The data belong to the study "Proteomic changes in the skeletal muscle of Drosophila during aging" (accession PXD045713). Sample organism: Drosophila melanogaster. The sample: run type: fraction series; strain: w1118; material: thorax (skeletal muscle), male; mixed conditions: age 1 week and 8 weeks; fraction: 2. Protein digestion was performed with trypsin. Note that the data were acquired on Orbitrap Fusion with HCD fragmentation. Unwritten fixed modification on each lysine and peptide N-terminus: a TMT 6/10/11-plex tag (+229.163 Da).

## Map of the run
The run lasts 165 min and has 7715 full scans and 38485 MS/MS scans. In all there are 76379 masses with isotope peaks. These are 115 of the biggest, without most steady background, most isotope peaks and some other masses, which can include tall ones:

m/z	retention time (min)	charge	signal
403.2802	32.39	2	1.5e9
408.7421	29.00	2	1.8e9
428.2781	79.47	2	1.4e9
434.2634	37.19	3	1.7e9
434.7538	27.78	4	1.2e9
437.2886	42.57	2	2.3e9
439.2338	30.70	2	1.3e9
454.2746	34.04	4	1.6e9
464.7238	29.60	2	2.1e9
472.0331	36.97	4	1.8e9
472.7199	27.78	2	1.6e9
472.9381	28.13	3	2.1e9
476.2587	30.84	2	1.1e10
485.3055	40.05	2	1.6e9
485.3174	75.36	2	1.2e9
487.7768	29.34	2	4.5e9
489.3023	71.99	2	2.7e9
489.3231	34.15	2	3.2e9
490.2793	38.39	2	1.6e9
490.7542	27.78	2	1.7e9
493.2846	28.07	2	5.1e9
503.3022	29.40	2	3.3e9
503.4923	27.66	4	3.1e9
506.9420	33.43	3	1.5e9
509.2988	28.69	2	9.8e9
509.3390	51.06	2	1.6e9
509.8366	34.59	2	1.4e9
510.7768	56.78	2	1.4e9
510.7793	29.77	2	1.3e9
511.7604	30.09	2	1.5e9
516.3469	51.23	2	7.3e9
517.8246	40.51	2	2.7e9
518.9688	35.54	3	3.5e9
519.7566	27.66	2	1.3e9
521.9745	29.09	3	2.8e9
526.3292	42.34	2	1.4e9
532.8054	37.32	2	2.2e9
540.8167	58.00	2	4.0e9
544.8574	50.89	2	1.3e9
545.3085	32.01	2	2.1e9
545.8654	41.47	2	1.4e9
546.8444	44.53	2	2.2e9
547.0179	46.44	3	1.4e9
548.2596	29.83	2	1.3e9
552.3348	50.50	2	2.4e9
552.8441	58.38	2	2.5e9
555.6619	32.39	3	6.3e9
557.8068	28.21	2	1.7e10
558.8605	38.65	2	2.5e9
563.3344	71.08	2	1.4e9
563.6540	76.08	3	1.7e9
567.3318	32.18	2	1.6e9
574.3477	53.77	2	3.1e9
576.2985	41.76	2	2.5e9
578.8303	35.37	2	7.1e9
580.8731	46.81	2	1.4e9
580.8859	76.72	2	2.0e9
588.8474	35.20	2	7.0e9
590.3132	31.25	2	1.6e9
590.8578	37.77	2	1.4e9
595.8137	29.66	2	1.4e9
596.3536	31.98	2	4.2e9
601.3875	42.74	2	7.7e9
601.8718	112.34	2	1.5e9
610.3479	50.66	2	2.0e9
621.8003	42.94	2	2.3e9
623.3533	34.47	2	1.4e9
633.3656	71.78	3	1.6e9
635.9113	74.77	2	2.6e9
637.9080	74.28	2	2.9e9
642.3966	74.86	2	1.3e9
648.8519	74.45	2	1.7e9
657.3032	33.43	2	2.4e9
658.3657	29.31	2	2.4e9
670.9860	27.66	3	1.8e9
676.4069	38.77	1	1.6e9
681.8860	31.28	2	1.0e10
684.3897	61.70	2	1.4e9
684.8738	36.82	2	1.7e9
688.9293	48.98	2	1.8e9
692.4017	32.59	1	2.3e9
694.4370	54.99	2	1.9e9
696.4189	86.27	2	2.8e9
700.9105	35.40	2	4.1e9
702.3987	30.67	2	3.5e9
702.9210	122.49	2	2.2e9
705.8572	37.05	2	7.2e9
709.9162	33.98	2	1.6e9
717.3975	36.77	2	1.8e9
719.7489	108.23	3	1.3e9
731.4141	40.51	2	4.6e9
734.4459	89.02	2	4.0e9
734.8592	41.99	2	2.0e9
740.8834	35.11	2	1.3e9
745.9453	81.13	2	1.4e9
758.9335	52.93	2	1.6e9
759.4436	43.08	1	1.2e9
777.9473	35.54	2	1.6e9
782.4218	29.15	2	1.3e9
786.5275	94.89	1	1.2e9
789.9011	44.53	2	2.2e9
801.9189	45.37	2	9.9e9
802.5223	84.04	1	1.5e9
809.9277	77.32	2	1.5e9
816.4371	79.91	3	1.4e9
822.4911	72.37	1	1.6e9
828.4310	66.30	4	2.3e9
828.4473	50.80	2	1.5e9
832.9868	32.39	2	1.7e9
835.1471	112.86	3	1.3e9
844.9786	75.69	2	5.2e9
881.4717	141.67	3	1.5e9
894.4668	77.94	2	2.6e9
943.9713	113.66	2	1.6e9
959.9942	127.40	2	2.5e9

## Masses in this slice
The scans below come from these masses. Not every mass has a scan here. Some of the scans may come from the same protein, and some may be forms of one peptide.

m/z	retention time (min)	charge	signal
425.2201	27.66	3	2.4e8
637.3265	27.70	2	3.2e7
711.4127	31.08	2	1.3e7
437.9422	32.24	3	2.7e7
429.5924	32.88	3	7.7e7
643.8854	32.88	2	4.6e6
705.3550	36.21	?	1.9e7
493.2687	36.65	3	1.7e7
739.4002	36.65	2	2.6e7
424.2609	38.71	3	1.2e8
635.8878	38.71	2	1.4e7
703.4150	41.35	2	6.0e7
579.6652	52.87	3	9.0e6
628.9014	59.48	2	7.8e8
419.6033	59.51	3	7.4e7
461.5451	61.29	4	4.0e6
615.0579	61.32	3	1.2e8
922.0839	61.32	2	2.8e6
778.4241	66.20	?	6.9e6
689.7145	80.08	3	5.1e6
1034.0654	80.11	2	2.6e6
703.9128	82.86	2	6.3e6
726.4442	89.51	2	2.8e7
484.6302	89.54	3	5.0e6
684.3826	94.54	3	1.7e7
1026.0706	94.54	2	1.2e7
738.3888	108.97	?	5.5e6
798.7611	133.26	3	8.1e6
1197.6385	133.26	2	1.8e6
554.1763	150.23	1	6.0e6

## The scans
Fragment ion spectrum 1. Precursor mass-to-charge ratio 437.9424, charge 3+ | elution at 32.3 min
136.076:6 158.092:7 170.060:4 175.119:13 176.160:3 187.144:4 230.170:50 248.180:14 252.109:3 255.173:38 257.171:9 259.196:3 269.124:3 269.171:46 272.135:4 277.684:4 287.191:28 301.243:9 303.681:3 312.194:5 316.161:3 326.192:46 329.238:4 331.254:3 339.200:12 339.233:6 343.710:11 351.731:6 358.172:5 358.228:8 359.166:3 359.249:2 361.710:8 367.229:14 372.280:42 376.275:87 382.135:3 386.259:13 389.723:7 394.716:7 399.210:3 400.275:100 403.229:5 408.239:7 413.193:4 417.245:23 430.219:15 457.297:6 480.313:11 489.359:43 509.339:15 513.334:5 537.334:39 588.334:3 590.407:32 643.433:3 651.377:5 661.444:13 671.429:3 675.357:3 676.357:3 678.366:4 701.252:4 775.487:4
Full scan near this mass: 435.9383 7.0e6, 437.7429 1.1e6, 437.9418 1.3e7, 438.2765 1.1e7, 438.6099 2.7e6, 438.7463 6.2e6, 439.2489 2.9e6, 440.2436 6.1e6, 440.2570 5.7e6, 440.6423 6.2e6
Top hit: GLHNATIK
Probability: 0.99
Other possibilities: none close
Explained peaks:
m/z 230.170: whole tag
m/z 252.109: int HN
m/z 259.196: a1
m/z 269.171: b3^2
m/z 287.191: b1
m/z 326.192: b4^2
m/z 359.249: y1-NH3
m/z 361.710: b5^2
m/z 372.280: a2
m/z 376.275: y1
m/z 400.275: b2
m/z 403.229: b6-H2O^2
m/z 489.359: y2
m/z 509.339: a3
m/z 537.334: b3
m/z 590.407: y3
m/z 643.433: y4-H2O
m/z 651.377: b4
m/z 661.444: y4
m/z 775.487: y5

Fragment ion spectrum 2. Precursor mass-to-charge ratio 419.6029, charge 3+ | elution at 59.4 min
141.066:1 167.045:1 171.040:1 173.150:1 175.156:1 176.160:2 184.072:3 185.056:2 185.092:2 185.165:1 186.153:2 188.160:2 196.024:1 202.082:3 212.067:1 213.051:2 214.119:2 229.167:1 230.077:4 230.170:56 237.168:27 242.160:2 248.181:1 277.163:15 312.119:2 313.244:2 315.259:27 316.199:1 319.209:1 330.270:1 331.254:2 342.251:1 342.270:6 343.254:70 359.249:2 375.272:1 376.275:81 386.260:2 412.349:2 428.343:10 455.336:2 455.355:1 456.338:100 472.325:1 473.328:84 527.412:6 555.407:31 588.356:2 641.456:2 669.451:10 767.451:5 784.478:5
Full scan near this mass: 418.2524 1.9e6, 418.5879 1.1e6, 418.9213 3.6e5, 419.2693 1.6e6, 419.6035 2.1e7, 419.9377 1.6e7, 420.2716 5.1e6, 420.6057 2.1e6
Top hit: ILVNDPK
Probability: 0.99
Other possibilities: none close
Explained peaks:
m/z 202.082: int ND-CO
m/z 214.119: int VN
m/z 230.077: int ND
m/z 230.170: whole tag
m/z 237.168: y2^2
m/z 315.259: a1
m/z 343.254: b1
m/z 359.249: y1-NH3
m/z 376.275: y1
m/z 428.343: a2
m/z 456.338: b2
m/z 473.328: y2
m/z 527.412: a3
m/z 555.407: b3
m/z 588.356: y3
m/z 641.456: a4
m/z 669.451: b4
m/z 767.451: b5-NH3
m/z 784.478: b5

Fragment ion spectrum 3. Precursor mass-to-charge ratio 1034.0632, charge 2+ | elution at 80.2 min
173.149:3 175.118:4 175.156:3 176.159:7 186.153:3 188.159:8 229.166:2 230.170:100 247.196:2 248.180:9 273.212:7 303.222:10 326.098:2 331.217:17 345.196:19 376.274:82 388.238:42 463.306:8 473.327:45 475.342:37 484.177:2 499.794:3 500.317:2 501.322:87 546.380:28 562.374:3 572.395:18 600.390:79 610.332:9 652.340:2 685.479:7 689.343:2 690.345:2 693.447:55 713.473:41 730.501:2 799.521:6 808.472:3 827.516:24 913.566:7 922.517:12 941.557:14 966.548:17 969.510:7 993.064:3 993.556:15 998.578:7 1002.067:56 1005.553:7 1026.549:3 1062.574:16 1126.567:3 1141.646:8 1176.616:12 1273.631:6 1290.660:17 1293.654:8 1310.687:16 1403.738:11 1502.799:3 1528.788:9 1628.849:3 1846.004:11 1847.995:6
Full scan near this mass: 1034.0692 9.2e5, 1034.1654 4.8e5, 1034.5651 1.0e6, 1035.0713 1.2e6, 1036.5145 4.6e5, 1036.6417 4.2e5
Top hit: TGIVLNNGM(+15.99)NDFAVK
Probability: 0.99
Other possibilities: none close
Explained peaks:
m/z 230.170: whole tag
m/z 303.222: a1
m/z 331.217: b1
m/z 376.274: y1
m/z 388.238: b2
m/z 473.327: a3
m/z 475.342: y2
m/z 501.322: b3
m/z 546.380: y3
m/z 572.395: a4
m/z 600.390: b4
m/z 685.479: a5
m/z 693.447: y4
m/z 713.473: b5
m/z 799.521: a6
m/z 808.472: y5
m/z 827.516: b6
m/z 913.566: a7
m/z 922.517: y6
m/z 941.557: b7
m/z 998.578: b8
m/z 1002.067: prec-CH4SO^2
m/z 1005.553: y7-CH4SO
m/z 1062.574: y8-CH4SO
m/z 1126.567: y8
m/z 1176.616: y9-CH4SO
m/z 1290.660: y10-CH4SO
m/z 1310.687: b11-CH4SO
m/z 1403.738: y11-CH4SO
m/z 1528.788: b13-CH4SO

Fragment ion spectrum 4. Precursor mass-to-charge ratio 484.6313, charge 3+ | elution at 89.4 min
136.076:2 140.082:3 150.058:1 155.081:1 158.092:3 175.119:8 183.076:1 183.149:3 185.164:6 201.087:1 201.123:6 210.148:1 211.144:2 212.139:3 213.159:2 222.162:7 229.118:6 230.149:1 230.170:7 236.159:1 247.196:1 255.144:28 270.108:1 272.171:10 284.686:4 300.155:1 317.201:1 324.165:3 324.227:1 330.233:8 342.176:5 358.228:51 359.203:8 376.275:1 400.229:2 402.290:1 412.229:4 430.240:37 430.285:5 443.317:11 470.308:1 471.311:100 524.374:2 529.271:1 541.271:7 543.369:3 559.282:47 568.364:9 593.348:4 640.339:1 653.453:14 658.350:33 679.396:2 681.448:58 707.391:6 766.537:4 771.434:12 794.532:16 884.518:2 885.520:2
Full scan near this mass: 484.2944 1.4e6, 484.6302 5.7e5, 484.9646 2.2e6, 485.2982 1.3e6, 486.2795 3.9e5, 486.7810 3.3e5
Top hit: QIPLLVEASPR
Probability: 0.99
Other possibilities: none close
Explained peaks:
m/z 158.092: y1-NH3
m/z 175.119: y1
m/z 183.076: int EA-H2O
m/z 183.149: int IP-CO
m/z 185.164: int LV-CO
m/z 201.087: int EA
m/z 201.123: int VE-CO
m/z 211.144: int IP
m/z 213.159: int LV
m/z 229.118: int VE
m/z 230.170: whole tag
m/z 255.144: y2-NH3
m/z 272.171: y2
m/z 300.155: int VEA
m/z 324.227: int IPL
m/z 330.233: a1
m/z 342.176: y3-NH3
m/z 358.228: b1
m/z 359.203: y3
m/z 412.229: y4-H2O
m/z 430.240: y4
m/z 443.317: a2
m/z 471.311: b2
m/z 541.271: y5-H2O
m/z 559.282: y5
m/z 568.364: b3
m/z 640.339: y6-H2O
m/z 653.453: a4
m/z 658.350: y6
m/z 681.448: b4
m/z 766.537: a5
m/z 771.434: y7
m/z 794.532: b5
m/z 884.518: y8

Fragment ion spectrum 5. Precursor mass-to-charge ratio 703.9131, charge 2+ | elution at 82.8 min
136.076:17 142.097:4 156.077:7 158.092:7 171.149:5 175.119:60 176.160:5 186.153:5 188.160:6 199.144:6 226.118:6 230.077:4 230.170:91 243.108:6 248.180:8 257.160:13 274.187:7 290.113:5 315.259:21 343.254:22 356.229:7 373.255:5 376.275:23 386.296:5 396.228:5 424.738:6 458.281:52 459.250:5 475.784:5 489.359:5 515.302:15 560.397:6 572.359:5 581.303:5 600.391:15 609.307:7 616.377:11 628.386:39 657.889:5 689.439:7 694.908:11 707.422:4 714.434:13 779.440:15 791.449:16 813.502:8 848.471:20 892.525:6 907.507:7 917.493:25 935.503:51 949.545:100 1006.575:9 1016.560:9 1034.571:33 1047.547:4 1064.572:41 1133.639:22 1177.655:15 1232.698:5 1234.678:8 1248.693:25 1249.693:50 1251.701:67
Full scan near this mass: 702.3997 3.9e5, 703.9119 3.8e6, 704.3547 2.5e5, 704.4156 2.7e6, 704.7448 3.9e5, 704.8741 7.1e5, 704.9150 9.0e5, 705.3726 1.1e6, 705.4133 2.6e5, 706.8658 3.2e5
Top hit: LDGLYGSVVVR
Probability: 0.99
Other possibilities: none close
Explained peaks:
m/z 136.076: Y immonium
m/z 158.092: y1-NH3
m/z 171.149: int VV-CO
m/z 175.119: y1
m/z 199.144: int VV
m/z 230.170: whole tag
m/z 257.160: y2-NH3
m/z 274.187: y2
m/z 315.259: a1
m/z 343.254: b1
m/z 356.229: y3-NH3
m/z 373.255: y3
m/z 458.281: b2
m/z 515.302: b3
m/z 600.391: a4
m/z 616.377: y6
m/z 628.386: b4
m/z 694.908: prec-H2O^2
m/z 779.440: y7
m/z 791.449: b5
m/z 848.471: b6
m/z 892.525: y8
m/z 907.507: a7
m/z 917.493: b7-H2O
m/z 935.503: b7
m/z 949.545: y9
m/z 1006.575: a8
m/z 1016.560: b8-H2O
m/z 1034.571: b8
m/z 1047.547: y10-NH3
m/z 1064.572: y10
m/z 1133.639: b9
m/z 1232.698: b10

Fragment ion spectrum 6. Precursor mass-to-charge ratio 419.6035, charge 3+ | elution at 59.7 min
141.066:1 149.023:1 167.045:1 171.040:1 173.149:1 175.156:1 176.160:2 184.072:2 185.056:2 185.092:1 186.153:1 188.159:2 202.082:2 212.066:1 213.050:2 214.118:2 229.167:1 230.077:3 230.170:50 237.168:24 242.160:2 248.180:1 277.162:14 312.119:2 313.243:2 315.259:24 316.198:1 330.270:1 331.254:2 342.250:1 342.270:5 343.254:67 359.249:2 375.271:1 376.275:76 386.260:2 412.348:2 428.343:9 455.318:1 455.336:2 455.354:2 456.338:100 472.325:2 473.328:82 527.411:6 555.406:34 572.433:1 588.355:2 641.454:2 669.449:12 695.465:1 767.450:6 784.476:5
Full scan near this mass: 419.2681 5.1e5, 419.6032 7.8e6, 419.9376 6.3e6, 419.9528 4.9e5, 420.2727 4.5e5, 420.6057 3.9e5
Same precursor as scan 2 and at about the same time. Recurring here: scan 2's b2, b3, b4, b5, y1, y2, y2^2 and y3.
Top hit: ILVNDPK
Probability: 0.99
Other possibilities: none close
Explained peaks:
m/z 202.082: int ND-CO
m/z 214.118: int VN
m/z 230.077: int ND
m/z 230.170: whole tag
m/z 237.168: y2^2
m/z 315.259: a1
m/z 343.254: b1
m/z 359.249: y1-NH3
m/z 376.275: y1
m/z 428.343: a2
m/z 455.318: y2-H2O
m/z 456.338: b2
m/z 473.328: y2
m/z 527.411: a3
m/z 555.406: b3
m/z 588.355: y3
m/z 641.454: a4
m/z 669.449: b4
m/z 767.450: b5-NH3
m/z 784.476: b5

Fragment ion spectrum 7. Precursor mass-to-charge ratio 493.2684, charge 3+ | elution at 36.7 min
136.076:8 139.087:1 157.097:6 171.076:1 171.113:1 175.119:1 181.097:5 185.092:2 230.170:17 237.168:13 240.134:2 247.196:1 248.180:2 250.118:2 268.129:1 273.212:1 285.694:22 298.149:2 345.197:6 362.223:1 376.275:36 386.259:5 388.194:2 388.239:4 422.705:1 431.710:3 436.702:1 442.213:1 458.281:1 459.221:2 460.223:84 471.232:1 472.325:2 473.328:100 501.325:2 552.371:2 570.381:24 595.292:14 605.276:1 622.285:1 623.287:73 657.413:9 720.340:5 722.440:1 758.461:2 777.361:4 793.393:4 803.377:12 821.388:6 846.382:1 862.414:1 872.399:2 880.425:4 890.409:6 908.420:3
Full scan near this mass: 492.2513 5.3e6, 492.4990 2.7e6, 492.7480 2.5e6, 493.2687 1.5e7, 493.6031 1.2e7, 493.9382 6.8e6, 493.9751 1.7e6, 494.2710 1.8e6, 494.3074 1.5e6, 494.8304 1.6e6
Top hit: DDYPTSPPK
Probability: 0.99
Other possibilities: none close
Explained peaks:
m/z 136.076: Y immonium
m/z 157.097: int SP-CO
m/z 185.092: int SP
m/z 230.170: whole tag
m/z 237.168: y2^2
m/z 285.694: y3^2
m/z 345.197: b1
m/z 376.275: y1
m/z 442.213: b2-H2O
m/z 460.223: b2
m/z 473.328: y2
m/z 552.371: y3-H2O
m/z 570.381: y3
m/z 595.292: a3
m/z 605.276: b3-H2O
m/z 623.287: b3
m/z 657.413: y4
m/z 720.340: b4
m/z 758.461: y5
m/z 793.393: a5
m/z 803.377: b5-H2O
m/z 821.388: b5
m/z 880.425: a6
m/z 890.409: b6-H2O
m/z 908.420: b6

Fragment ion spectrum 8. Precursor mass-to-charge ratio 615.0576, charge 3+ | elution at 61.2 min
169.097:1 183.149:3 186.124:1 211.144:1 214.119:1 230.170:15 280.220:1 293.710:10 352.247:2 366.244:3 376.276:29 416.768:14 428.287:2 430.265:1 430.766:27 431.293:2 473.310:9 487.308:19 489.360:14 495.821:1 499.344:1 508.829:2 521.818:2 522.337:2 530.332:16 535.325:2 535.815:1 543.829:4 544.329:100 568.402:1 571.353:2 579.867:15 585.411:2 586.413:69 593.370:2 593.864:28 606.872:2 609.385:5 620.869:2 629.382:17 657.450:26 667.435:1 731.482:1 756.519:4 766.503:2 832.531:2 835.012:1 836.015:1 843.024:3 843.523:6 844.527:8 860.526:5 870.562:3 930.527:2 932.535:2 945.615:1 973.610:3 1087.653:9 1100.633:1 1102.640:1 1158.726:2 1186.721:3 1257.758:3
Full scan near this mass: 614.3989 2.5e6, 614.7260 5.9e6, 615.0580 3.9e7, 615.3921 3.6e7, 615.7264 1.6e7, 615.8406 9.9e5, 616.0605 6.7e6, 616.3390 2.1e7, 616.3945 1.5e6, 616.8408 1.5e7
Top hit: KGSELNVAPLK
Probability: 0.99
Other possibilities: none close
Explained peaks:
m/z 169.097: int AP
m/z 183.149: int PL-CO
m/z 186.124: int NV-CO
m/z 211.144: int PL
m/z 214.119: int NV
m/z 230.170: whole tag
m/z 293.710: y3^2
m/z 366.244: b3^2
m/z 376.276: y1
m/z 430.766: b4^2
m/z 487.308: b5^2
m/z 489.360: y2
m/z 535.325: b6-H2O^2
m/z 535.815: b6-NH3^2
m/z 544.329: b6^2
m/z 568.402: y3-H2O
m/z 586.413: y3
m/z 593.864: b7^2
m/z 609.385: prec-NH3^3
m/z 620.869: b8-NH3^2
m/z 629.382: b8^2
m/z 657.450: y4
m/z 731.482: b3
m/z 756.519: y5
m/z 832.531: a4
m/z 860.526: b4
m/z 870.562: y6
m/z 945.615: a5
m/z 973.610: b5
m/z 1087.653: b6
m/z 1158.726: a7
m/z 1186.721: b7
m/z 1257.758: b8

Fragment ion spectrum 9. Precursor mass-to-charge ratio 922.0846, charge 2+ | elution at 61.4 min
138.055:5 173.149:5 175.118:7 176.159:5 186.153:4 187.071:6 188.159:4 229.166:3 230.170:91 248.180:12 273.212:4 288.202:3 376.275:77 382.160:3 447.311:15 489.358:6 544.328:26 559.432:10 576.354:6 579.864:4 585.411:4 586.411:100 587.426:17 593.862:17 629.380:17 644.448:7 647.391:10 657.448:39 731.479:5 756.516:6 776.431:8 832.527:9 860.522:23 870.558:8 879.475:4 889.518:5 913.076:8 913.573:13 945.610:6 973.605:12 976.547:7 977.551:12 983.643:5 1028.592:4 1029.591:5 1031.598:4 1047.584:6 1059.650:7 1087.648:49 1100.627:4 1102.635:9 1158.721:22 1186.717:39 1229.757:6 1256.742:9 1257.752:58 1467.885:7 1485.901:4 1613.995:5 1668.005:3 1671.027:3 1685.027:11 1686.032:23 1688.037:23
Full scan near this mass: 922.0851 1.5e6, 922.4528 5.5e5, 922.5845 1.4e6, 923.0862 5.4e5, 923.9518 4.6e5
Same neutral mass as scan 8, at another charge and at about the same time. Recurring here: that scan's b8, b8^2, y1, y2, y3, y4, y5 and y6.
Top hit: KGSELNVAPLK
Probability: 0.99
Other possibilities: none close
Explained peaks:
m/z 230.170: whole tag
m/z 376.275: y1
m/z 489.358: y2
m/z 544.328: b6^2
m/z 559.432: a1
m/z 586.411: y3
m/z 587.426: b1
m/z 593.862: b7^2
m/z 629.380: b8^2
m/z 644.448: b2
m/z 657.448: y4
m/z 731.479: b3
m/z 756.516: y5
m/z 832.527: a4
m/z 860.522: b4
m/z 870.558: y6
m/z 913.076: prec-H2O^2
m/z 913.573: prec-NH3^2
m/z 945.610: a5
m/z 973.605: b5
m/z 983.643: y7
m/z 1059.650: a6
m/z 1087.648: b6
m/z 1158.721: a7
m/z 1186.717: b7
m/z 1229.757: a8
m/z 1256.742: y10
m/z 1257.752: b8
m/z 1467.885: b10

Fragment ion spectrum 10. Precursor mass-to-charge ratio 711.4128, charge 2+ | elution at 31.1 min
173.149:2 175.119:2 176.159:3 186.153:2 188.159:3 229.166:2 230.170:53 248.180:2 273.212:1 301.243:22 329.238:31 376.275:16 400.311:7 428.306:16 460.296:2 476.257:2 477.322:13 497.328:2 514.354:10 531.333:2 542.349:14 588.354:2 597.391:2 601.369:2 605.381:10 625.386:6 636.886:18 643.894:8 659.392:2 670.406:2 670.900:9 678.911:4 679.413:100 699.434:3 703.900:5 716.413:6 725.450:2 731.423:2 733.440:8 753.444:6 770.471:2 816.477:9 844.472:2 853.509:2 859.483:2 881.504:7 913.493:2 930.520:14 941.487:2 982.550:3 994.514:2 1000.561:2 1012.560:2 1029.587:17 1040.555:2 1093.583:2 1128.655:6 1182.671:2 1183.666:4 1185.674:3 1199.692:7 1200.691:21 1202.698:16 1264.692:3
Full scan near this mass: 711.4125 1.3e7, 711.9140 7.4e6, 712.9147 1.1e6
Top hit: VVNM(+15.99)QQTK
Probability: 0.99
Other possibilities: none close
Explained peaks:
m/z 230.170: whole tag
m/z 301.243: a1
m/z 329.238: b1
m/z 376.275: y1
m/z 400.311: a2
m/z 428.306: b2
m/z 460.296: y2-NH3
m/z 477.322: y2
m/z 514.354: a3
m/z 542.349: b3
m/z 588.354: y3-NH3
m/z 605.381: y3
m/z 625.386: b4-CH4SO
m/z 679.413: prec-CH4SO^2
m/z 716.413: y4-NH3
m/z 733.440: y4
m/z 753.444: b5-CH4SO
m/z 816.477: y5-CH4SO
m/z 881.504: b6-CH4SO
m/z 930.520: y6-CH4SO
m/z 982.550: b7-CH4SO
m/z 994.514: y6
m/z 1029.587: y7-CH4SO
m/z 1093.583: y7

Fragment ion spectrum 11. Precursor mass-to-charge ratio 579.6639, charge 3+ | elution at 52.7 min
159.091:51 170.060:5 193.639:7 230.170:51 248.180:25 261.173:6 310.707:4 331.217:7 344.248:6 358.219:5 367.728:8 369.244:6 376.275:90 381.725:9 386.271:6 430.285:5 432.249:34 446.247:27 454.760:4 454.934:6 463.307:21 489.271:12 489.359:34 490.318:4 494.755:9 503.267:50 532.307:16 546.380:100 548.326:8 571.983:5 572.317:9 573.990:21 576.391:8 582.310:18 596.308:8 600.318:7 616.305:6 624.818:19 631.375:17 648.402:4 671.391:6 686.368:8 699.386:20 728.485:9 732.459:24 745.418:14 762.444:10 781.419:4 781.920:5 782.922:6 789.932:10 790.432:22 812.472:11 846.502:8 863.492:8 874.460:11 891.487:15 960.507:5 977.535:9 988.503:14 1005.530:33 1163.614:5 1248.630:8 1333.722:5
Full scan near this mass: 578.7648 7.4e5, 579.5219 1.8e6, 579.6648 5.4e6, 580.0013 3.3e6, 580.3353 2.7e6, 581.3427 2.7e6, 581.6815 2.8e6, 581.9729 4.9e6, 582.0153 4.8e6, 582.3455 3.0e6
Top hit: RYVNENWGIK
Probability: 0.99
Other possibilities: none close
Explained peaks:
m/z 159.091: W immonium
m/z 193.639: b1^2
m/z 230.170: whole tag
m/z 358.219: y4-NH3^2
m/z 376.275: y1
m/z 381.725: b4^2
m/z 386.271: b1
m/z 446.247: b5^2
m/z 489.359: y2
m/z 494.755: b6-NH3^2
m/z 503.267: b6^2
m/z 532.307: b2-NH3
m/z 546.380: y3
m/z 573.990: prec-NH3^3
m/z 596.308: b7^2
m/z 616.305: b8-NH3^2
m/z 624.818: b8^2
m/z 631.375: b3-NH3
m/z 648.402: b3
m/z 732.459: y4
m/z 745.418: b4-NH3
m/z 762.444: b4
m/z 846.502: y5
m/z 863.492: a5
m/z 874.460: b5-NH3
m/z 891.487: b5
m/z 977.535: a6
m/z 988.503: b6-NH3
m/z 1005.530: b6
m/z 1248.630: b8

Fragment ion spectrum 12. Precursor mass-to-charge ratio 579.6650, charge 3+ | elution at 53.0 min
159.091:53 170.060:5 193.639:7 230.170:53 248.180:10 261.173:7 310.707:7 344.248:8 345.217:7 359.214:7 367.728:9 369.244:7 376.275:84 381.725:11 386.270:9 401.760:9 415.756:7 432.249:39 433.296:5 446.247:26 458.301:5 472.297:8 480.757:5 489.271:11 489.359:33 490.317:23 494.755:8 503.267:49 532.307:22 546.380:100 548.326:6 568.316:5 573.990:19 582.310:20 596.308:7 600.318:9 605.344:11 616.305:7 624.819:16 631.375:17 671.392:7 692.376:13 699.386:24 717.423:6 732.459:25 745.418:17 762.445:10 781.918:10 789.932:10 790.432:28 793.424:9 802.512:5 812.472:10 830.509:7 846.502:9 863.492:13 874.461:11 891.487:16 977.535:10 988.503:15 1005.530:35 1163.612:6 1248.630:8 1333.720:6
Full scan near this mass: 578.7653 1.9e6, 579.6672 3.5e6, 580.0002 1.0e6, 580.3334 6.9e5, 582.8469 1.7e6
Same precursor as scan 11 and at about the same time. The peaks in common include that scan's b7^2, b8, b8^2, y1, y2, y3, y4 and y5.
Top hit: RYVNENWGIK
Probability: 0.99
Other possibilities: none close
Explained peaks:
m/z 159.091: W immonium
m/z 193.639: b1^2
m/z 230.170: whole tag
m/z 376.275: y1
m/z 381.725: b4^2
m/z 386.270: b1
m/z 446.247: b5^2
m/z 489.359: y2
m/z 494.755: b6-NH3^2
m/z 503.267: b6^2
m/z 532.307: b2-NH3
m/z 546.380: y3
m/z 573.990: prec-NH3^3
m/z 596.308: b7^2
m/z 616.305: b8-NH3^2
m/z 624.819: b8^2
m/z 631.375: b3-NH3
m/z 732.459: y4
m/z 745.418: b4-NH3
m/z 762.445: b4
m/z 846.502: y5
m/z 863.492: a5
m/z 874.461: b5-NH3
m/z 891.487: b5
m/z 977.535: a6
m/z 988.503: b6-NH3
m/z 1005.530: b6
m/z 1248.630: b8
Further peaks fit a co-eluting peptide: RYPALLTSDGGK [z=3] - y2 433.296, y3 490.317, y4 605.344, y5 692.376, b4 717.423, y6 793.424, b5 830.509

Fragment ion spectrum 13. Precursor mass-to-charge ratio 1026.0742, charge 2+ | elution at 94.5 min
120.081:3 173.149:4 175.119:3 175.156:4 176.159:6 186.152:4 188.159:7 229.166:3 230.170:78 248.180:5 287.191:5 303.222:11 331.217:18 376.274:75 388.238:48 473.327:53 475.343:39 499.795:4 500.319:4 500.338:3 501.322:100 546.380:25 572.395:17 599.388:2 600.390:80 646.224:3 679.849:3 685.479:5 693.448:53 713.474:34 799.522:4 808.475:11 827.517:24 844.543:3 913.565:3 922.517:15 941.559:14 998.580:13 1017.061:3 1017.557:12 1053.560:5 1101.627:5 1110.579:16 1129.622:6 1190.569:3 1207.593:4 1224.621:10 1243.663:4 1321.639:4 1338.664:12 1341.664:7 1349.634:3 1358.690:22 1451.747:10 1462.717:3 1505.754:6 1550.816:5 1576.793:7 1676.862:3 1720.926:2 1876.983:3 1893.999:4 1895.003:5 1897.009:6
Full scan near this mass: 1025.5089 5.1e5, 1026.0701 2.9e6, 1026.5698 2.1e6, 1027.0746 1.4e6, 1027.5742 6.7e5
Relative to scan 3, this peptide measures about 15.98 Da lighter. Recurring here: that scan's b7, b8, y1, y2, y3, y4, y5 and y6. Shifted by that mass: that scan's y8 to 1110.579.
Top hit: TGIVLNNGMNDFAVK
Probability: 0.99
Other possibilities: none close
Explained peaks:
m/z 120.081: F immonium
m/z 230.170: whole tag
m/z 303.222: a1
m/z 331.217: b1
m/z 376.274: y1
m/z 388.238: b2
m/z 473.327: a3
m/z 475.343: y2
m/z 501.322: b3
m/z 546.380: y3
m/z 572.395: a4
m/z 600.390: b4
m/z 685.479: a5
m/z 693.448: y4
m/z 713.474: b5
m/z 799.522: a6
m/z 808.475: y5
m/z 827.517: b6
m/z 913.565: a7
m/z 922.517: y6
m/z 941.559: b7
m/z 998.580: b8
m/z 1017.061: prec-H2O^2
m/z 1017.557: prec-NH3^2
m/z 1053.560: y7
m/z 1101.627: a9
m/z 1110.579: y8
m/z 1129.622: b9
m/z 1207.593: y9-NH3
m/z 1224.621: y9
m/z 1243.663: b10
m/z 1321.639: y10-NH3
m/z 1338.664: y10
m/z 1341.664: b11-NH3
m/z 1358.690: b11
m/z 1451.747: y11
m/z 1505.754: b12
m/z 1550.816: y12
m/z 1576.793: b13
m/z 1720.926: y14

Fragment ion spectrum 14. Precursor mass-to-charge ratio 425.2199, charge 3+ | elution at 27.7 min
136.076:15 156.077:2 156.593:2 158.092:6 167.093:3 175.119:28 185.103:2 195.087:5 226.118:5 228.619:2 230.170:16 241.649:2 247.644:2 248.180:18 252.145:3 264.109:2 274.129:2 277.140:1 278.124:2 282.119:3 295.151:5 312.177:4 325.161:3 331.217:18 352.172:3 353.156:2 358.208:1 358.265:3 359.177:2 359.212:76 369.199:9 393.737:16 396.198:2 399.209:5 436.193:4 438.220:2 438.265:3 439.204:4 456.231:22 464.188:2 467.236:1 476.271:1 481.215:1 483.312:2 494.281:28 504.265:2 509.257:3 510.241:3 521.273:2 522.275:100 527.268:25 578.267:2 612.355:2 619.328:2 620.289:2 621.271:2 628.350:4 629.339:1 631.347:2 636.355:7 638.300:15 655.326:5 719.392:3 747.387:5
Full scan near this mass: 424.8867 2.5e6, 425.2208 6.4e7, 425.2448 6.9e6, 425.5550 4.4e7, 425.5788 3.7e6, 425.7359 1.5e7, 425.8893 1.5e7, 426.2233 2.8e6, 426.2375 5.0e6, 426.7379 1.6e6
Top hit: EYPQASGHR
Probability: 0.99
Other possibilities: none close
Explained peaks:
m/z 136.076: Y immonium
m/z 156.593: y2^2
m/z 158.092: y1-NH3
m/z 167.093: int GH-CO
m/z 175.119: y1
m/z 185.103: y3^2
m/z 195.087: int GH
m/z 226.118: int PQ
m/z 228.619: y4^2
m/z 230.170: whole tag
m/z 264.109: int SGH-H2O
m/z 282.119: int SGH
m/z 295.151: y2-NH3
m/z 312.177: y2
m/z 331.217: a1
m/z 352.172: y3-NH3
m/z 353.156: int ASGH
m/z 359.212: b1
m/z 369.199: y3
m/z 438.220: y4-H2O
m/z 439.204: y4-NH3
m/z 456.231: y4
m/z 494.281: a2
m/z 504.265: b2-H2O
m/z 509.257: y5-H2O
m/z 510.241: y5-NH3
m/z 522.275: b2
m/z 527.268: y5
m/z 578.267: int PQASGH
m/z 619.328: b3
m/z 638.300: y6-NH3
m/z 655.326: y6
m/z 719.392: a4
m/z 747.387: b4

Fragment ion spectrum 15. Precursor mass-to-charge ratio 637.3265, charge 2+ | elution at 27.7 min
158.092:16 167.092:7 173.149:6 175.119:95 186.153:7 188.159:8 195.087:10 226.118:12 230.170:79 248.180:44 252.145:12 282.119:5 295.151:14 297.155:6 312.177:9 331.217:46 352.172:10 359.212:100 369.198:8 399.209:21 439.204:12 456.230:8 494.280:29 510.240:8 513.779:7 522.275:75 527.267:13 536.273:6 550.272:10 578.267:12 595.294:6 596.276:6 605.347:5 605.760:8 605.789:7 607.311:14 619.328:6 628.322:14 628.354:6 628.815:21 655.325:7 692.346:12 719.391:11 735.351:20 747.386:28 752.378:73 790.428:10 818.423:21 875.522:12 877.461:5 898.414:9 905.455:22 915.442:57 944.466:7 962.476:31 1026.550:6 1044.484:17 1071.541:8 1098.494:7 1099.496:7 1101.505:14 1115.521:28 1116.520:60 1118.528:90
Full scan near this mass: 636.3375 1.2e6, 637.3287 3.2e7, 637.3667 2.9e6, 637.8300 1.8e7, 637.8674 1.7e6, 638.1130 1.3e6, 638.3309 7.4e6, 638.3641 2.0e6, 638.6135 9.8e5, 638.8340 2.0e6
The same neutral mass as scan 14, in a different charge state and at about the same time. Shared peaks include that scan's b3, b4, y1, y2, y3, y4, y5 and y6.
Top hit: EYPQASGHR
Probability: 0.99
Other possibilities: none close
Explained peaks:
m/z 158.092: y1-NH3
m/z 167.092: int GH-CO
m/z 175.119: y1
m/z 195.087: int GH
m/z 226.118: int PQ
m/z 230.170: whole tag
m/z 282.119: int SGH
m/z 295.151: y2-NH3
m/z 297.155: int PQA
m/z 312.177: y2
m/z 331.217: a1
m/z 352.172: y3-NH3
m/z 359.212: b1
m/z 369.198: y3
m/z 439.204: y4-NH3
m/z 456.230: y4
m/z 494.280: a2
m/z 510.240: y5-NH3
m/z 522.275: b2
m/z 527.267: y5
m/z 550.272: b8^2
m/z 578.267: int PQASGH
m/z 619.328: b3
m/z 628.322: prec-H2O^2
m/z 628.815: prec-NH3^2
m/z 655.325: y6
m/z 719.391: a4
m/z 735.351: y7-NH3
m/z 747.386: b4
m/z 752.378: y7
m/z 790.428: a5
m/z 818.423: b5
m/z 877.461: a6
m/z 898.414: y8-NH3
m/z 905.455: b6
m/z 915.442: y8
m/z 944.466: b7-H2O
m/z 962.476: b7

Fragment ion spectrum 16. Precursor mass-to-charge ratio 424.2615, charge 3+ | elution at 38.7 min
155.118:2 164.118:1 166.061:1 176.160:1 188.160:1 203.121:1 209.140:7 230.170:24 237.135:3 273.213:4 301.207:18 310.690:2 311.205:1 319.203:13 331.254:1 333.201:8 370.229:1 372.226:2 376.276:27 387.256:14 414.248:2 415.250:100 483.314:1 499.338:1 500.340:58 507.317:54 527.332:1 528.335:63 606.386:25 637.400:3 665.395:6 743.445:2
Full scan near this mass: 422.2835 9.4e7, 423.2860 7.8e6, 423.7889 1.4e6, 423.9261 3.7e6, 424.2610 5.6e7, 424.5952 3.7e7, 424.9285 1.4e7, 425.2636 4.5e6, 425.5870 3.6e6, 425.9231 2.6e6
Top hit: ANIHVMK
Probability: 0.99
Other possibilities: none close
Explained peaks:
m/z 209.140: int HV-CO
m/z 230.170: whole tag
m/z 237.135: int HV
m/z 273.213: a1
m/z 301.207: b1
m/z 333.201: b4^2
m/z 372.226: y4^2
m/z 376.276: y1
m/z 387.256: a2
m/z 415.250: b2
m/z 500.340: a3
m/z 507.317: y2
m/z 528.335: b3
m/z 606.386: y3
m/z 637.400: a4
m/z 665.395: b4
m/z 743.445: y4

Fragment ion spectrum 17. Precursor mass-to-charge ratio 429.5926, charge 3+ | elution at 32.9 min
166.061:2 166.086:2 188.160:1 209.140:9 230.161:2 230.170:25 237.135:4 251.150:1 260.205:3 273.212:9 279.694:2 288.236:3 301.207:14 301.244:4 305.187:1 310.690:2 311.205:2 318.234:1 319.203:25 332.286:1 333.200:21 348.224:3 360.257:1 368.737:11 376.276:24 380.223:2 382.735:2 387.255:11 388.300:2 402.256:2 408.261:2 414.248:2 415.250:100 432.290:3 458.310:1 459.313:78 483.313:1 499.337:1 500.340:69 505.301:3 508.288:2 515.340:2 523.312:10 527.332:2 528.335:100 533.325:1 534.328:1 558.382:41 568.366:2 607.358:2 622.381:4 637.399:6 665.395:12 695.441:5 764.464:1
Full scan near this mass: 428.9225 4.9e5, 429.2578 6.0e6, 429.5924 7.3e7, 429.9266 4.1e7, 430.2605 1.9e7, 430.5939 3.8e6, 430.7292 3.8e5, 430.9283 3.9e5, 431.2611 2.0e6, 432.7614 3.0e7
Against scan 16, the neutral mass is about 15.99 Da heavier. Shared peaks include scan 16's b1, b2, b3, b4, b4^2 and y1. Shifted by that mass, divided by the ion's charge: scan 16's y2 to 523.312, y3 to 622.381, y4^2 to 380.223.
Top hit: ANIHVM(+15.99)K
Probability: 0.99
Other possibilities: none close
Explained peaks:
m/z 209.140: int HV-CO
m/z 230.170: whole tag
m/z 237.135: int HV
m/z 251.150: int IH
m/z 273.212: a1
m/z 301.207: b1
m/z 333.200: b4^2
m/z 348.224: y4-CH4SO^2
m/z 376.276: y1
m/z 380.223: y4^2
m/z 382.735: b5^2
m/z 387.255: a2
m/z 408.261: prec-CH4SO^3
m/z 415.250: b2
m/z 459.313: y2-CH4SO
m/z 500.340: a3
m/z 505.301: y2-H2O
m/z 523.312: y2
m/z 528.335: b3
m/z 558.382: y3-CH4SO
m/z 622.381: y3
m/z 637.399: a4
m/z 665.395: b4
m/z 695.441: y4-CH4SO
m/z 764.464: b5

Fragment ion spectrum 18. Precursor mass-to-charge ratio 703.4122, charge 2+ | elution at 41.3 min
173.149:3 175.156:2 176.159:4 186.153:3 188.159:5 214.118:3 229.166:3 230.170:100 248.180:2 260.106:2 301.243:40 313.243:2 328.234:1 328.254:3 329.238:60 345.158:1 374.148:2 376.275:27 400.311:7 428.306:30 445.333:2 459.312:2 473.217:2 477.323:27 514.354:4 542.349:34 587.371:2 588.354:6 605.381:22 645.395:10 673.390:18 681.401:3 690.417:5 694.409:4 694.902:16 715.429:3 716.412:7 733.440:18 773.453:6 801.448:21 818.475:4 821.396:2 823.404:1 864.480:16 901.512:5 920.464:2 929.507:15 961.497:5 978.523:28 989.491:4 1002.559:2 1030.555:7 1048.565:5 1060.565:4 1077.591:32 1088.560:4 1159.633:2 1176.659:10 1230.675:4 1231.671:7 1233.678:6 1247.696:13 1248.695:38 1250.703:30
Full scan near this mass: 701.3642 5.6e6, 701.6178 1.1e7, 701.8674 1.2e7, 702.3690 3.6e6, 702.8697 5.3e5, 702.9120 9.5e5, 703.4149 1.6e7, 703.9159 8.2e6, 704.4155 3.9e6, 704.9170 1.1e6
Relative to scan 10, this peptide measures about 16.00 Da lighter. Shared peaks include that scan's b1, b2, b3, y1, y2, y3 and y4. Shifted by that mass: scan 10's y6 to 978.523, y7 to 1077.591.
Top hit: VVNMQQTK
Probability: 0.99
Other possibilities: none close
Explained peaks:
m/z 214.118: int VN
m/z 230.170: whole tag
m/z 260.106: int MQ
m/z 301.243: a1
m/z 329.238: b1
m/z 345.158: int VNM
m/z 374.148: int NMQ
m/z 376.275: y1
m/z 400.311: a2
m/z 428.306: b2
m/z 459.312: y2-H2O
m/z 473.217: int VNMQ
m/z 477.323: y2
m/z 514.354: a3
m/z 542.349: b3
m/z 587.371: y3-H2O
m/z 588.354: y3-NH3
m/z 605.381: y3
m/z 645.395: a4
m/z 673.390: b4
m/z 694.409: prec-H2O^2
m/z 694.902: prec-NH3^2
m/z 715.429: y4-H2O
m/z 716.412: y4-NH3
m/z 733.440: y4
m/z 773.453: a5
m/z 801.448: b5
m/z 864.480: y5
m/z 901.512: a6
m/z 929.507: b6
m/z 961.497: y6-NH3
m/z 978.523: y6
m/z 1002.559: a7
m/z 1030.555: b7
m/z 1060.565: y7-NH3
m/z 1077.591: y7

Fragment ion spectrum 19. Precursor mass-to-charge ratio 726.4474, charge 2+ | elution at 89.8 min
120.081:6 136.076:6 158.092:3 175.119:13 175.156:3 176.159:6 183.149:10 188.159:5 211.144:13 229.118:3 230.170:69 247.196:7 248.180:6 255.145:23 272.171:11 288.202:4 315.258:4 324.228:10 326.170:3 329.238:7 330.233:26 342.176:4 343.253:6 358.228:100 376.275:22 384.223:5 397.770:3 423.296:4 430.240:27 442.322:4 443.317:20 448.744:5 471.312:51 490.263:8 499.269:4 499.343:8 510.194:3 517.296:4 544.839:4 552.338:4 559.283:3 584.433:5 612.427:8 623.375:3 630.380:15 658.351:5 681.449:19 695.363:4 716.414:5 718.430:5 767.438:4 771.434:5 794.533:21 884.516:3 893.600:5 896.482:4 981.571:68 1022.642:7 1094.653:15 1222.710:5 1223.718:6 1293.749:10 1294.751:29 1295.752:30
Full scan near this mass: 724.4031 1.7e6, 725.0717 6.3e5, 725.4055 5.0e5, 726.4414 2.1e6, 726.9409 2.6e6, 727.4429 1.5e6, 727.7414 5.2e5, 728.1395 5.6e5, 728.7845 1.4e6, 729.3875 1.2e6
The same neutral mass as scan 4, at another charge and at about the same time. Recurring here: that scan's b5, y1, y2, y4, y5, y6, y7 and y8.
Top hit: QIPLLVEASPR
Probability: 0.90
Other possibilities: none close
Explained peaks:
m/z 158.092: y1-NH3
m/z 175.119: y1
m/z 183.149: int IP-CO
m/z 211.144: int IP
m/z 229.118: int VE
m/z 230.170: whole tag
m/z 255.145: y2-NH3
m/z 272.171: y2
m/z 324.228: int IPL
m/z 330.233: a1
m/z 342.176: y3-NH3
m/z 358.228: b1
m/z 423.296: int PLLV
m/z 430.240: y4
m/z 443.317: a2
m/z 471.312: b2
m/z 552.338: int PLLVE
m/z 559.283: y5
m/z 623.375: int PLLVEA
m/z 658.351: y6
m/z 681.449: b4
m/z 771.434: y7
m/z 794.533: b5
m/z 884.516: y8
m/z 893.600: b6
m/z 981.571: y9
m/z 1022.642: b7
m/z 1094.653: y10

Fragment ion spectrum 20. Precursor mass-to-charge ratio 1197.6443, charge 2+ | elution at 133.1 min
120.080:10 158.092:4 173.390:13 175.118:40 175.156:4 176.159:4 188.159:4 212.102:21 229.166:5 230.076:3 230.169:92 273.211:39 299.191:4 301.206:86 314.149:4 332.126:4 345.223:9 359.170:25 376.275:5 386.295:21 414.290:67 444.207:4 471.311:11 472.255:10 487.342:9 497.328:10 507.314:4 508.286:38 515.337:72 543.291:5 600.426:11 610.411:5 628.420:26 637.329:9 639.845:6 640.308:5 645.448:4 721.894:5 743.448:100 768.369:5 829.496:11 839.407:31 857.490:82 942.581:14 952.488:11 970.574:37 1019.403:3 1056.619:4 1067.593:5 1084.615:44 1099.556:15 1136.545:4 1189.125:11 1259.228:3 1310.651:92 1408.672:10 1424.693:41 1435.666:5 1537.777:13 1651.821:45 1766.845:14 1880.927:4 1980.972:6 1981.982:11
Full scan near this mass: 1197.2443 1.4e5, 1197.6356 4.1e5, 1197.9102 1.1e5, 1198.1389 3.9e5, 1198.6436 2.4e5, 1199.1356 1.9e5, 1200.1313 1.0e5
Top hit: ALTLDNINPNFIAMEYAVR
Probability: 0.90
Other possibilities: none close
Explained peaks:
m/z 120.080: F immonium
m/z 158.092: y1-NH3
m/z 175.118: y1
m/z 212.102: int NP
m/z 230.076: int DN
m/z 230.169: whole tag
m/z 273.211: a1
m/z 301.206: b1
m/z 332.126: int AME
m/z 345.223: y3
m/z 359.170: int PNF
m/z 386.295: a2
m/z 414.290: b2
m/z 444.207: int TLDN
m/z 472.255: int PNFI
m/z 487.342: a3
m/z 497.328: b3-H2O
m/z 508.286: y4
m/z 515.337: b3
m/z 543.291: int PNFIA
m/z 600.426: a4
m/z 610.411: b4-H2O
m/z 628.420: b4
m/z 637.329: y5
m/z 743.448: b5
m/z 768.369: y6
m/z 829.496: a6
m/z 839.407: y7
m/z 857.490: b6
m/z 942.581: a7
m/z 952.488: y8
m/z 970.574: b7
m/z 1056.619: a8
m/z 1067.593: b8-NH3
m/z 1084.615: b8
m/z 1099.556: y9
m/z 1189.125: prec-NH3^2
m/z 1310.651: y11
m/z 1424.693: y12
m/z 1537.777: y13
m/z 1651.821: y14
m/z 1766.845: y15
m/z 1980.972: y17
m/z 1981.982: y17 13C

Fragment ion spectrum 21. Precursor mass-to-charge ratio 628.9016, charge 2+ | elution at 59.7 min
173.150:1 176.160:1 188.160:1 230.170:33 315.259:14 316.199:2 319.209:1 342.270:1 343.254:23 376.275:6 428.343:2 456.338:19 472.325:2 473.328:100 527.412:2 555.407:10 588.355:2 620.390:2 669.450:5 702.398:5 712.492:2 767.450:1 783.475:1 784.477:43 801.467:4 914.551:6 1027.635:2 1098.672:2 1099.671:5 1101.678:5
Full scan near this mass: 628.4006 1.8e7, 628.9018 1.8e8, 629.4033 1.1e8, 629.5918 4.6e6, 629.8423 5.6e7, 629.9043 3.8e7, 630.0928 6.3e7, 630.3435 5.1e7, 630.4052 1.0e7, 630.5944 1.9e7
Same neutral mass as scan 6, in a different charge state and at about the same time. Recurring here: that scan's b1, b2, b3, b4, b5, y1, y2 and y3.
Top hit: ILVNDPK
Probability: 0.99
Other possibilities: none close
Explained peaks:
m/z 230.170: whole tag
m/z 315.259: a1
m/z 343.254: b1
m/z 376.275: y1
m/z 428.343: a2
m/z 456.338: b2
m/z 473.328: y2
m/z 527.412: a3
m/z 555.407: b3
m/z 588.355: y3
m/z 620.390: prec-NH3^2
m/z 669.450: b4
m/z 702.398: y4
m/z 767.450: b5-NH3
m/z 784.477: b5
m/z 801.467: y5
m/z 914.551: y6

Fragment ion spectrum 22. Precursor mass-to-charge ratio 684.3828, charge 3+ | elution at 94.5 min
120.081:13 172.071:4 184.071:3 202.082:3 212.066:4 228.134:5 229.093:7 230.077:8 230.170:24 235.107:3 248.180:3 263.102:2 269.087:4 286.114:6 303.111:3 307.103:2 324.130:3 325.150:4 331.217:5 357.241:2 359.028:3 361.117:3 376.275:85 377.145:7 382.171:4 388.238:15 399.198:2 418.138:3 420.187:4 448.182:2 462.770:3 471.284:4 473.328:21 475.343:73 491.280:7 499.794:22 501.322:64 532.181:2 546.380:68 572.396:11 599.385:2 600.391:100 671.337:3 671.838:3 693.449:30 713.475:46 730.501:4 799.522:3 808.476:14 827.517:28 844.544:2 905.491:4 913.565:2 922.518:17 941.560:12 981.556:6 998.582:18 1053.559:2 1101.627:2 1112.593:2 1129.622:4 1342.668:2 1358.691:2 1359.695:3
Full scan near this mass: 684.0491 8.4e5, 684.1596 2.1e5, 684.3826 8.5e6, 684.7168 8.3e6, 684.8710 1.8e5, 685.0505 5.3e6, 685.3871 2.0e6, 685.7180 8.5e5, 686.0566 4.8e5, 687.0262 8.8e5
The same neutral mass as scan 13, at another charge and at about the same time. Recurring here: scan 13's b11, y1, y2, y3, y4, y5, y6 and y7.
Top hit: TGIVLNNGMNDFAVK
Probability: 0.99
Other possibilities: none close
Explained peaks:
m/z 120.081: F immonium
m/z 172.071: int NG
m/z 202.082: int ND-CO
m/z 228.134: int LN
m/z 229.093: int NN
m/z 230.077: int ND
m/z 230.170: whole tag
m/z 235.107: int DF-CO
m/z 263.102: int DF
m/z 286.114: int NNG
m/z 303.111: int NGM
m/z 331.217: b1
m/z 361.117: int MND
m/z 376.275: y1
m/z 377.145: int NDF
m/z 388.238: b2
m/z 399.198: int LNNG
m/z 418.138: int GMND
m/z 448.182: int NDFA
m/z 473.328: a3
m/z 475.343: y2
m/z 501.322: b3
m/z 546.380: y3
m/z 572.396: a4
m/z 600.391: b4
m/z 693.449: y4
m/z 713.475: b5
m/z 799.522: a6
m/z 808.476: y5
m/z 827.517: b6
m/z 905.491: y6-NH3
m/z 913.565: a7
m/z 922.518: y6
m/z 941.560: b7
m/z 981.556: b8-NH3
m/z 998.582: b8
m/z 1053.559: y7
m/z 1101.627: a9
m/z 1112.593: b9-NH3
m/z 1129.622: b9
m/z 1358.691: b11
m/z 1359.695: b11 13C

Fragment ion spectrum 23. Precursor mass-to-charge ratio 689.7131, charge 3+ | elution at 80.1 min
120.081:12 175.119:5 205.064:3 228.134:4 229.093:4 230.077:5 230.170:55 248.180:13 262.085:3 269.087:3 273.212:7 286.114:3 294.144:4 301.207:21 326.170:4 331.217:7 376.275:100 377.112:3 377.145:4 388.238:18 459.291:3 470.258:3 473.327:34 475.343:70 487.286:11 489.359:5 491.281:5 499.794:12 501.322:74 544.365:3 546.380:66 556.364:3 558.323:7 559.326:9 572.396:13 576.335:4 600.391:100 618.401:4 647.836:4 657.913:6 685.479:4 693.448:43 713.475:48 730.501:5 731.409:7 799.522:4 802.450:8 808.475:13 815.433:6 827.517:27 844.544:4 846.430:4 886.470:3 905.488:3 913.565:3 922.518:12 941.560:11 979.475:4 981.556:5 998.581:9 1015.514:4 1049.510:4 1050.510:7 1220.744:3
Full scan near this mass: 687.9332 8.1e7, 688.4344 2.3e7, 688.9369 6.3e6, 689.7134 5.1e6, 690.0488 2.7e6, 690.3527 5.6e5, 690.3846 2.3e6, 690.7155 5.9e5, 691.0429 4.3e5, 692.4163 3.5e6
The same neutral mass as scan 3, at another charge and at about the same time. Recurring here: that scan's b7, b8, y1, y2, y3, y4, y5 and y6.
Top hit: TGIVLNNGM(+15.99)NDFAVK
Probability: 0.99
Other possibilities: none close
Explained peaks:
m/z 120.081: F immonium
m/z 205.064: int GM(+15.99)
m/z 228.134: int LN
m/z 229.093: int NN
m/z 230.077: int ND
m/z 230.170: whole tag
m/z 262.085: int M(+15.99)N
m/z 286.114: int NNG
m/z 331.217: b1
m/z 376.275: y1
m/z 377.112: int M(+15.99)ND
m/z 377.145: int NDF
m/z 388.238: b2
m/z 473.327: a3
m/z 475.343: y2
m/z 501.322: b3
m/z 546.380: y3
m/z 572.396: a4
m/z 600.391: b4
m/z 685.479: a5
m/z 693.448: y4
m/z 713.475: b5
m/z 799.522: a6
m/z 808.475: y5
m/z 827.517: b6
m/z 905.488: y6-NH3
m/z 913.565: a7
m/z 922.518: y6
m/z 941.560: b7
m/z 981.556: b8-NH3
m/z 998.581: b8

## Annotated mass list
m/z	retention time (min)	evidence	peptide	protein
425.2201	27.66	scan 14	EYPQASGHR	CAH1
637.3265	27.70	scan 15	EYPQASGHR	CAH1
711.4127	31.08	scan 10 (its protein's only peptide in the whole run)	VVNM(+15.99)QQTK	zormin (rests on one peptide)
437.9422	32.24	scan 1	GLHNATIK	cype
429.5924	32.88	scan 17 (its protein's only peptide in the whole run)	ANIHVM(+15.99)K	EG:152A3.3 (rests on one peptide)
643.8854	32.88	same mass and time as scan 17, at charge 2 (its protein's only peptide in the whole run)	ANIHVM(+15.99)K	EG:152A3.3 (rests on one peptide)
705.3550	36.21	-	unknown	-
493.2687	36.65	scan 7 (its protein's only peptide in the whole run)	DDYPTSPPK	lwr (rests on one peptide)
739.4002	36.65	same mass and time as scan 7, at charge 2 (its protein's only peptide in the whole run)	DDYPTSPPK	lwr (rests on one peptide)
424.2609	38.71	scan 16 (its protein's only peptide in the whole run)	ANIHVMK	EG:152A3.3 (rests on one peptide)
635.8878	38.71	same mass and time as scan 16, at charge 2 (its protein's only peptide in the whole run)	ANIHVMK	EG:152A3.3 (rests on one peptide)
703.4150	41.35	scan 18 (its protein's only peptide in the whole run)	VVNMQQTK	zormin (rests on one peptide)
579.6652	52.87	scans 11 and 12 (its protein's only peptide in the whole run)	RYVNENWGIK	ND-13A (rests on one peptide)
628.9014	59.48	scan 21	ILVNDPK	cype
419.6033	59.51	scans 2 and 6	ILVNDPK	cype
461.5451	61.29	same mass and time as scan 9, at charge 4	KGSELNVAPLK	CAH1
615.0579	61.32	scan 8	KGSELNVAPLK	CAH1
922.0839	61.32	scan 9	KGSELNVAPLK	CAH1
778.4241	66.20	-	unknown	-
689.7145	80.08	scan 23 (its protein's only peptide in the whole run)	TGIVLNNGM(+15.99)NDFAVK	Uncharacterized protein, isoform B (Q7KUX2) (rests on one peptide)
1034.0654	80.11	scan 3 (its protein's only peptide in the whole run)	TGIVLNNGM(+15.99)NDFAVK	Uncharacterized protein, isoform B (Q7KUX2) (rests on one peptide)
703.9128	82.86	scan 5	LDGLYGSVVVR	stw
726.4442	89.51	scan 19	QIPLLVEASPR	tws
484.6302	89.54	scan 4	QIPLLVEASPR	tws
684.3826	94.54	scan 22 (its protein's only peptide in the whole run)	TGIVLNNGMNDFAVK	Uncharacterized protein, isoform B (Q7KUX2) (rests on one peptide)
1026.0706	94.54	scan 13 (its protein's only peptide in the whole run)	TGIVLNNGMNDFAVK	Uncharacterized protein, isoform B (Q7KUX2) (rests on one peptide)
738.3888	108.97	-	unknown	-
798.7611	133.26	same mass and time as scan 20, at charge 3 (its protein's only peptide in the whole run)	ALTLDNINPNFIAMEYAVR	Alat (rests on one peptide)
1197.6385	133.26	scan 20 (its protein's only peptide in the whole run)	ALTLDNINPNFIAMEYAVR	Alat (rests on one peptide)
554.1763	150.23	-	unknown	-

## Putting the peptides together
- Scans 1, 2, 6 and 21: 2 peptides of Cyclope, isoform A (cype, Q9VMS1). These scans cover residues 16-23 and 42-48 of its 77 residues.
- Scans 8, 9, 14 and 15: 2 peptides of Carbonic anhydrase (CAH1, Q9V396). These scans cover residues 19-27 and 40-50 of its 270 residues.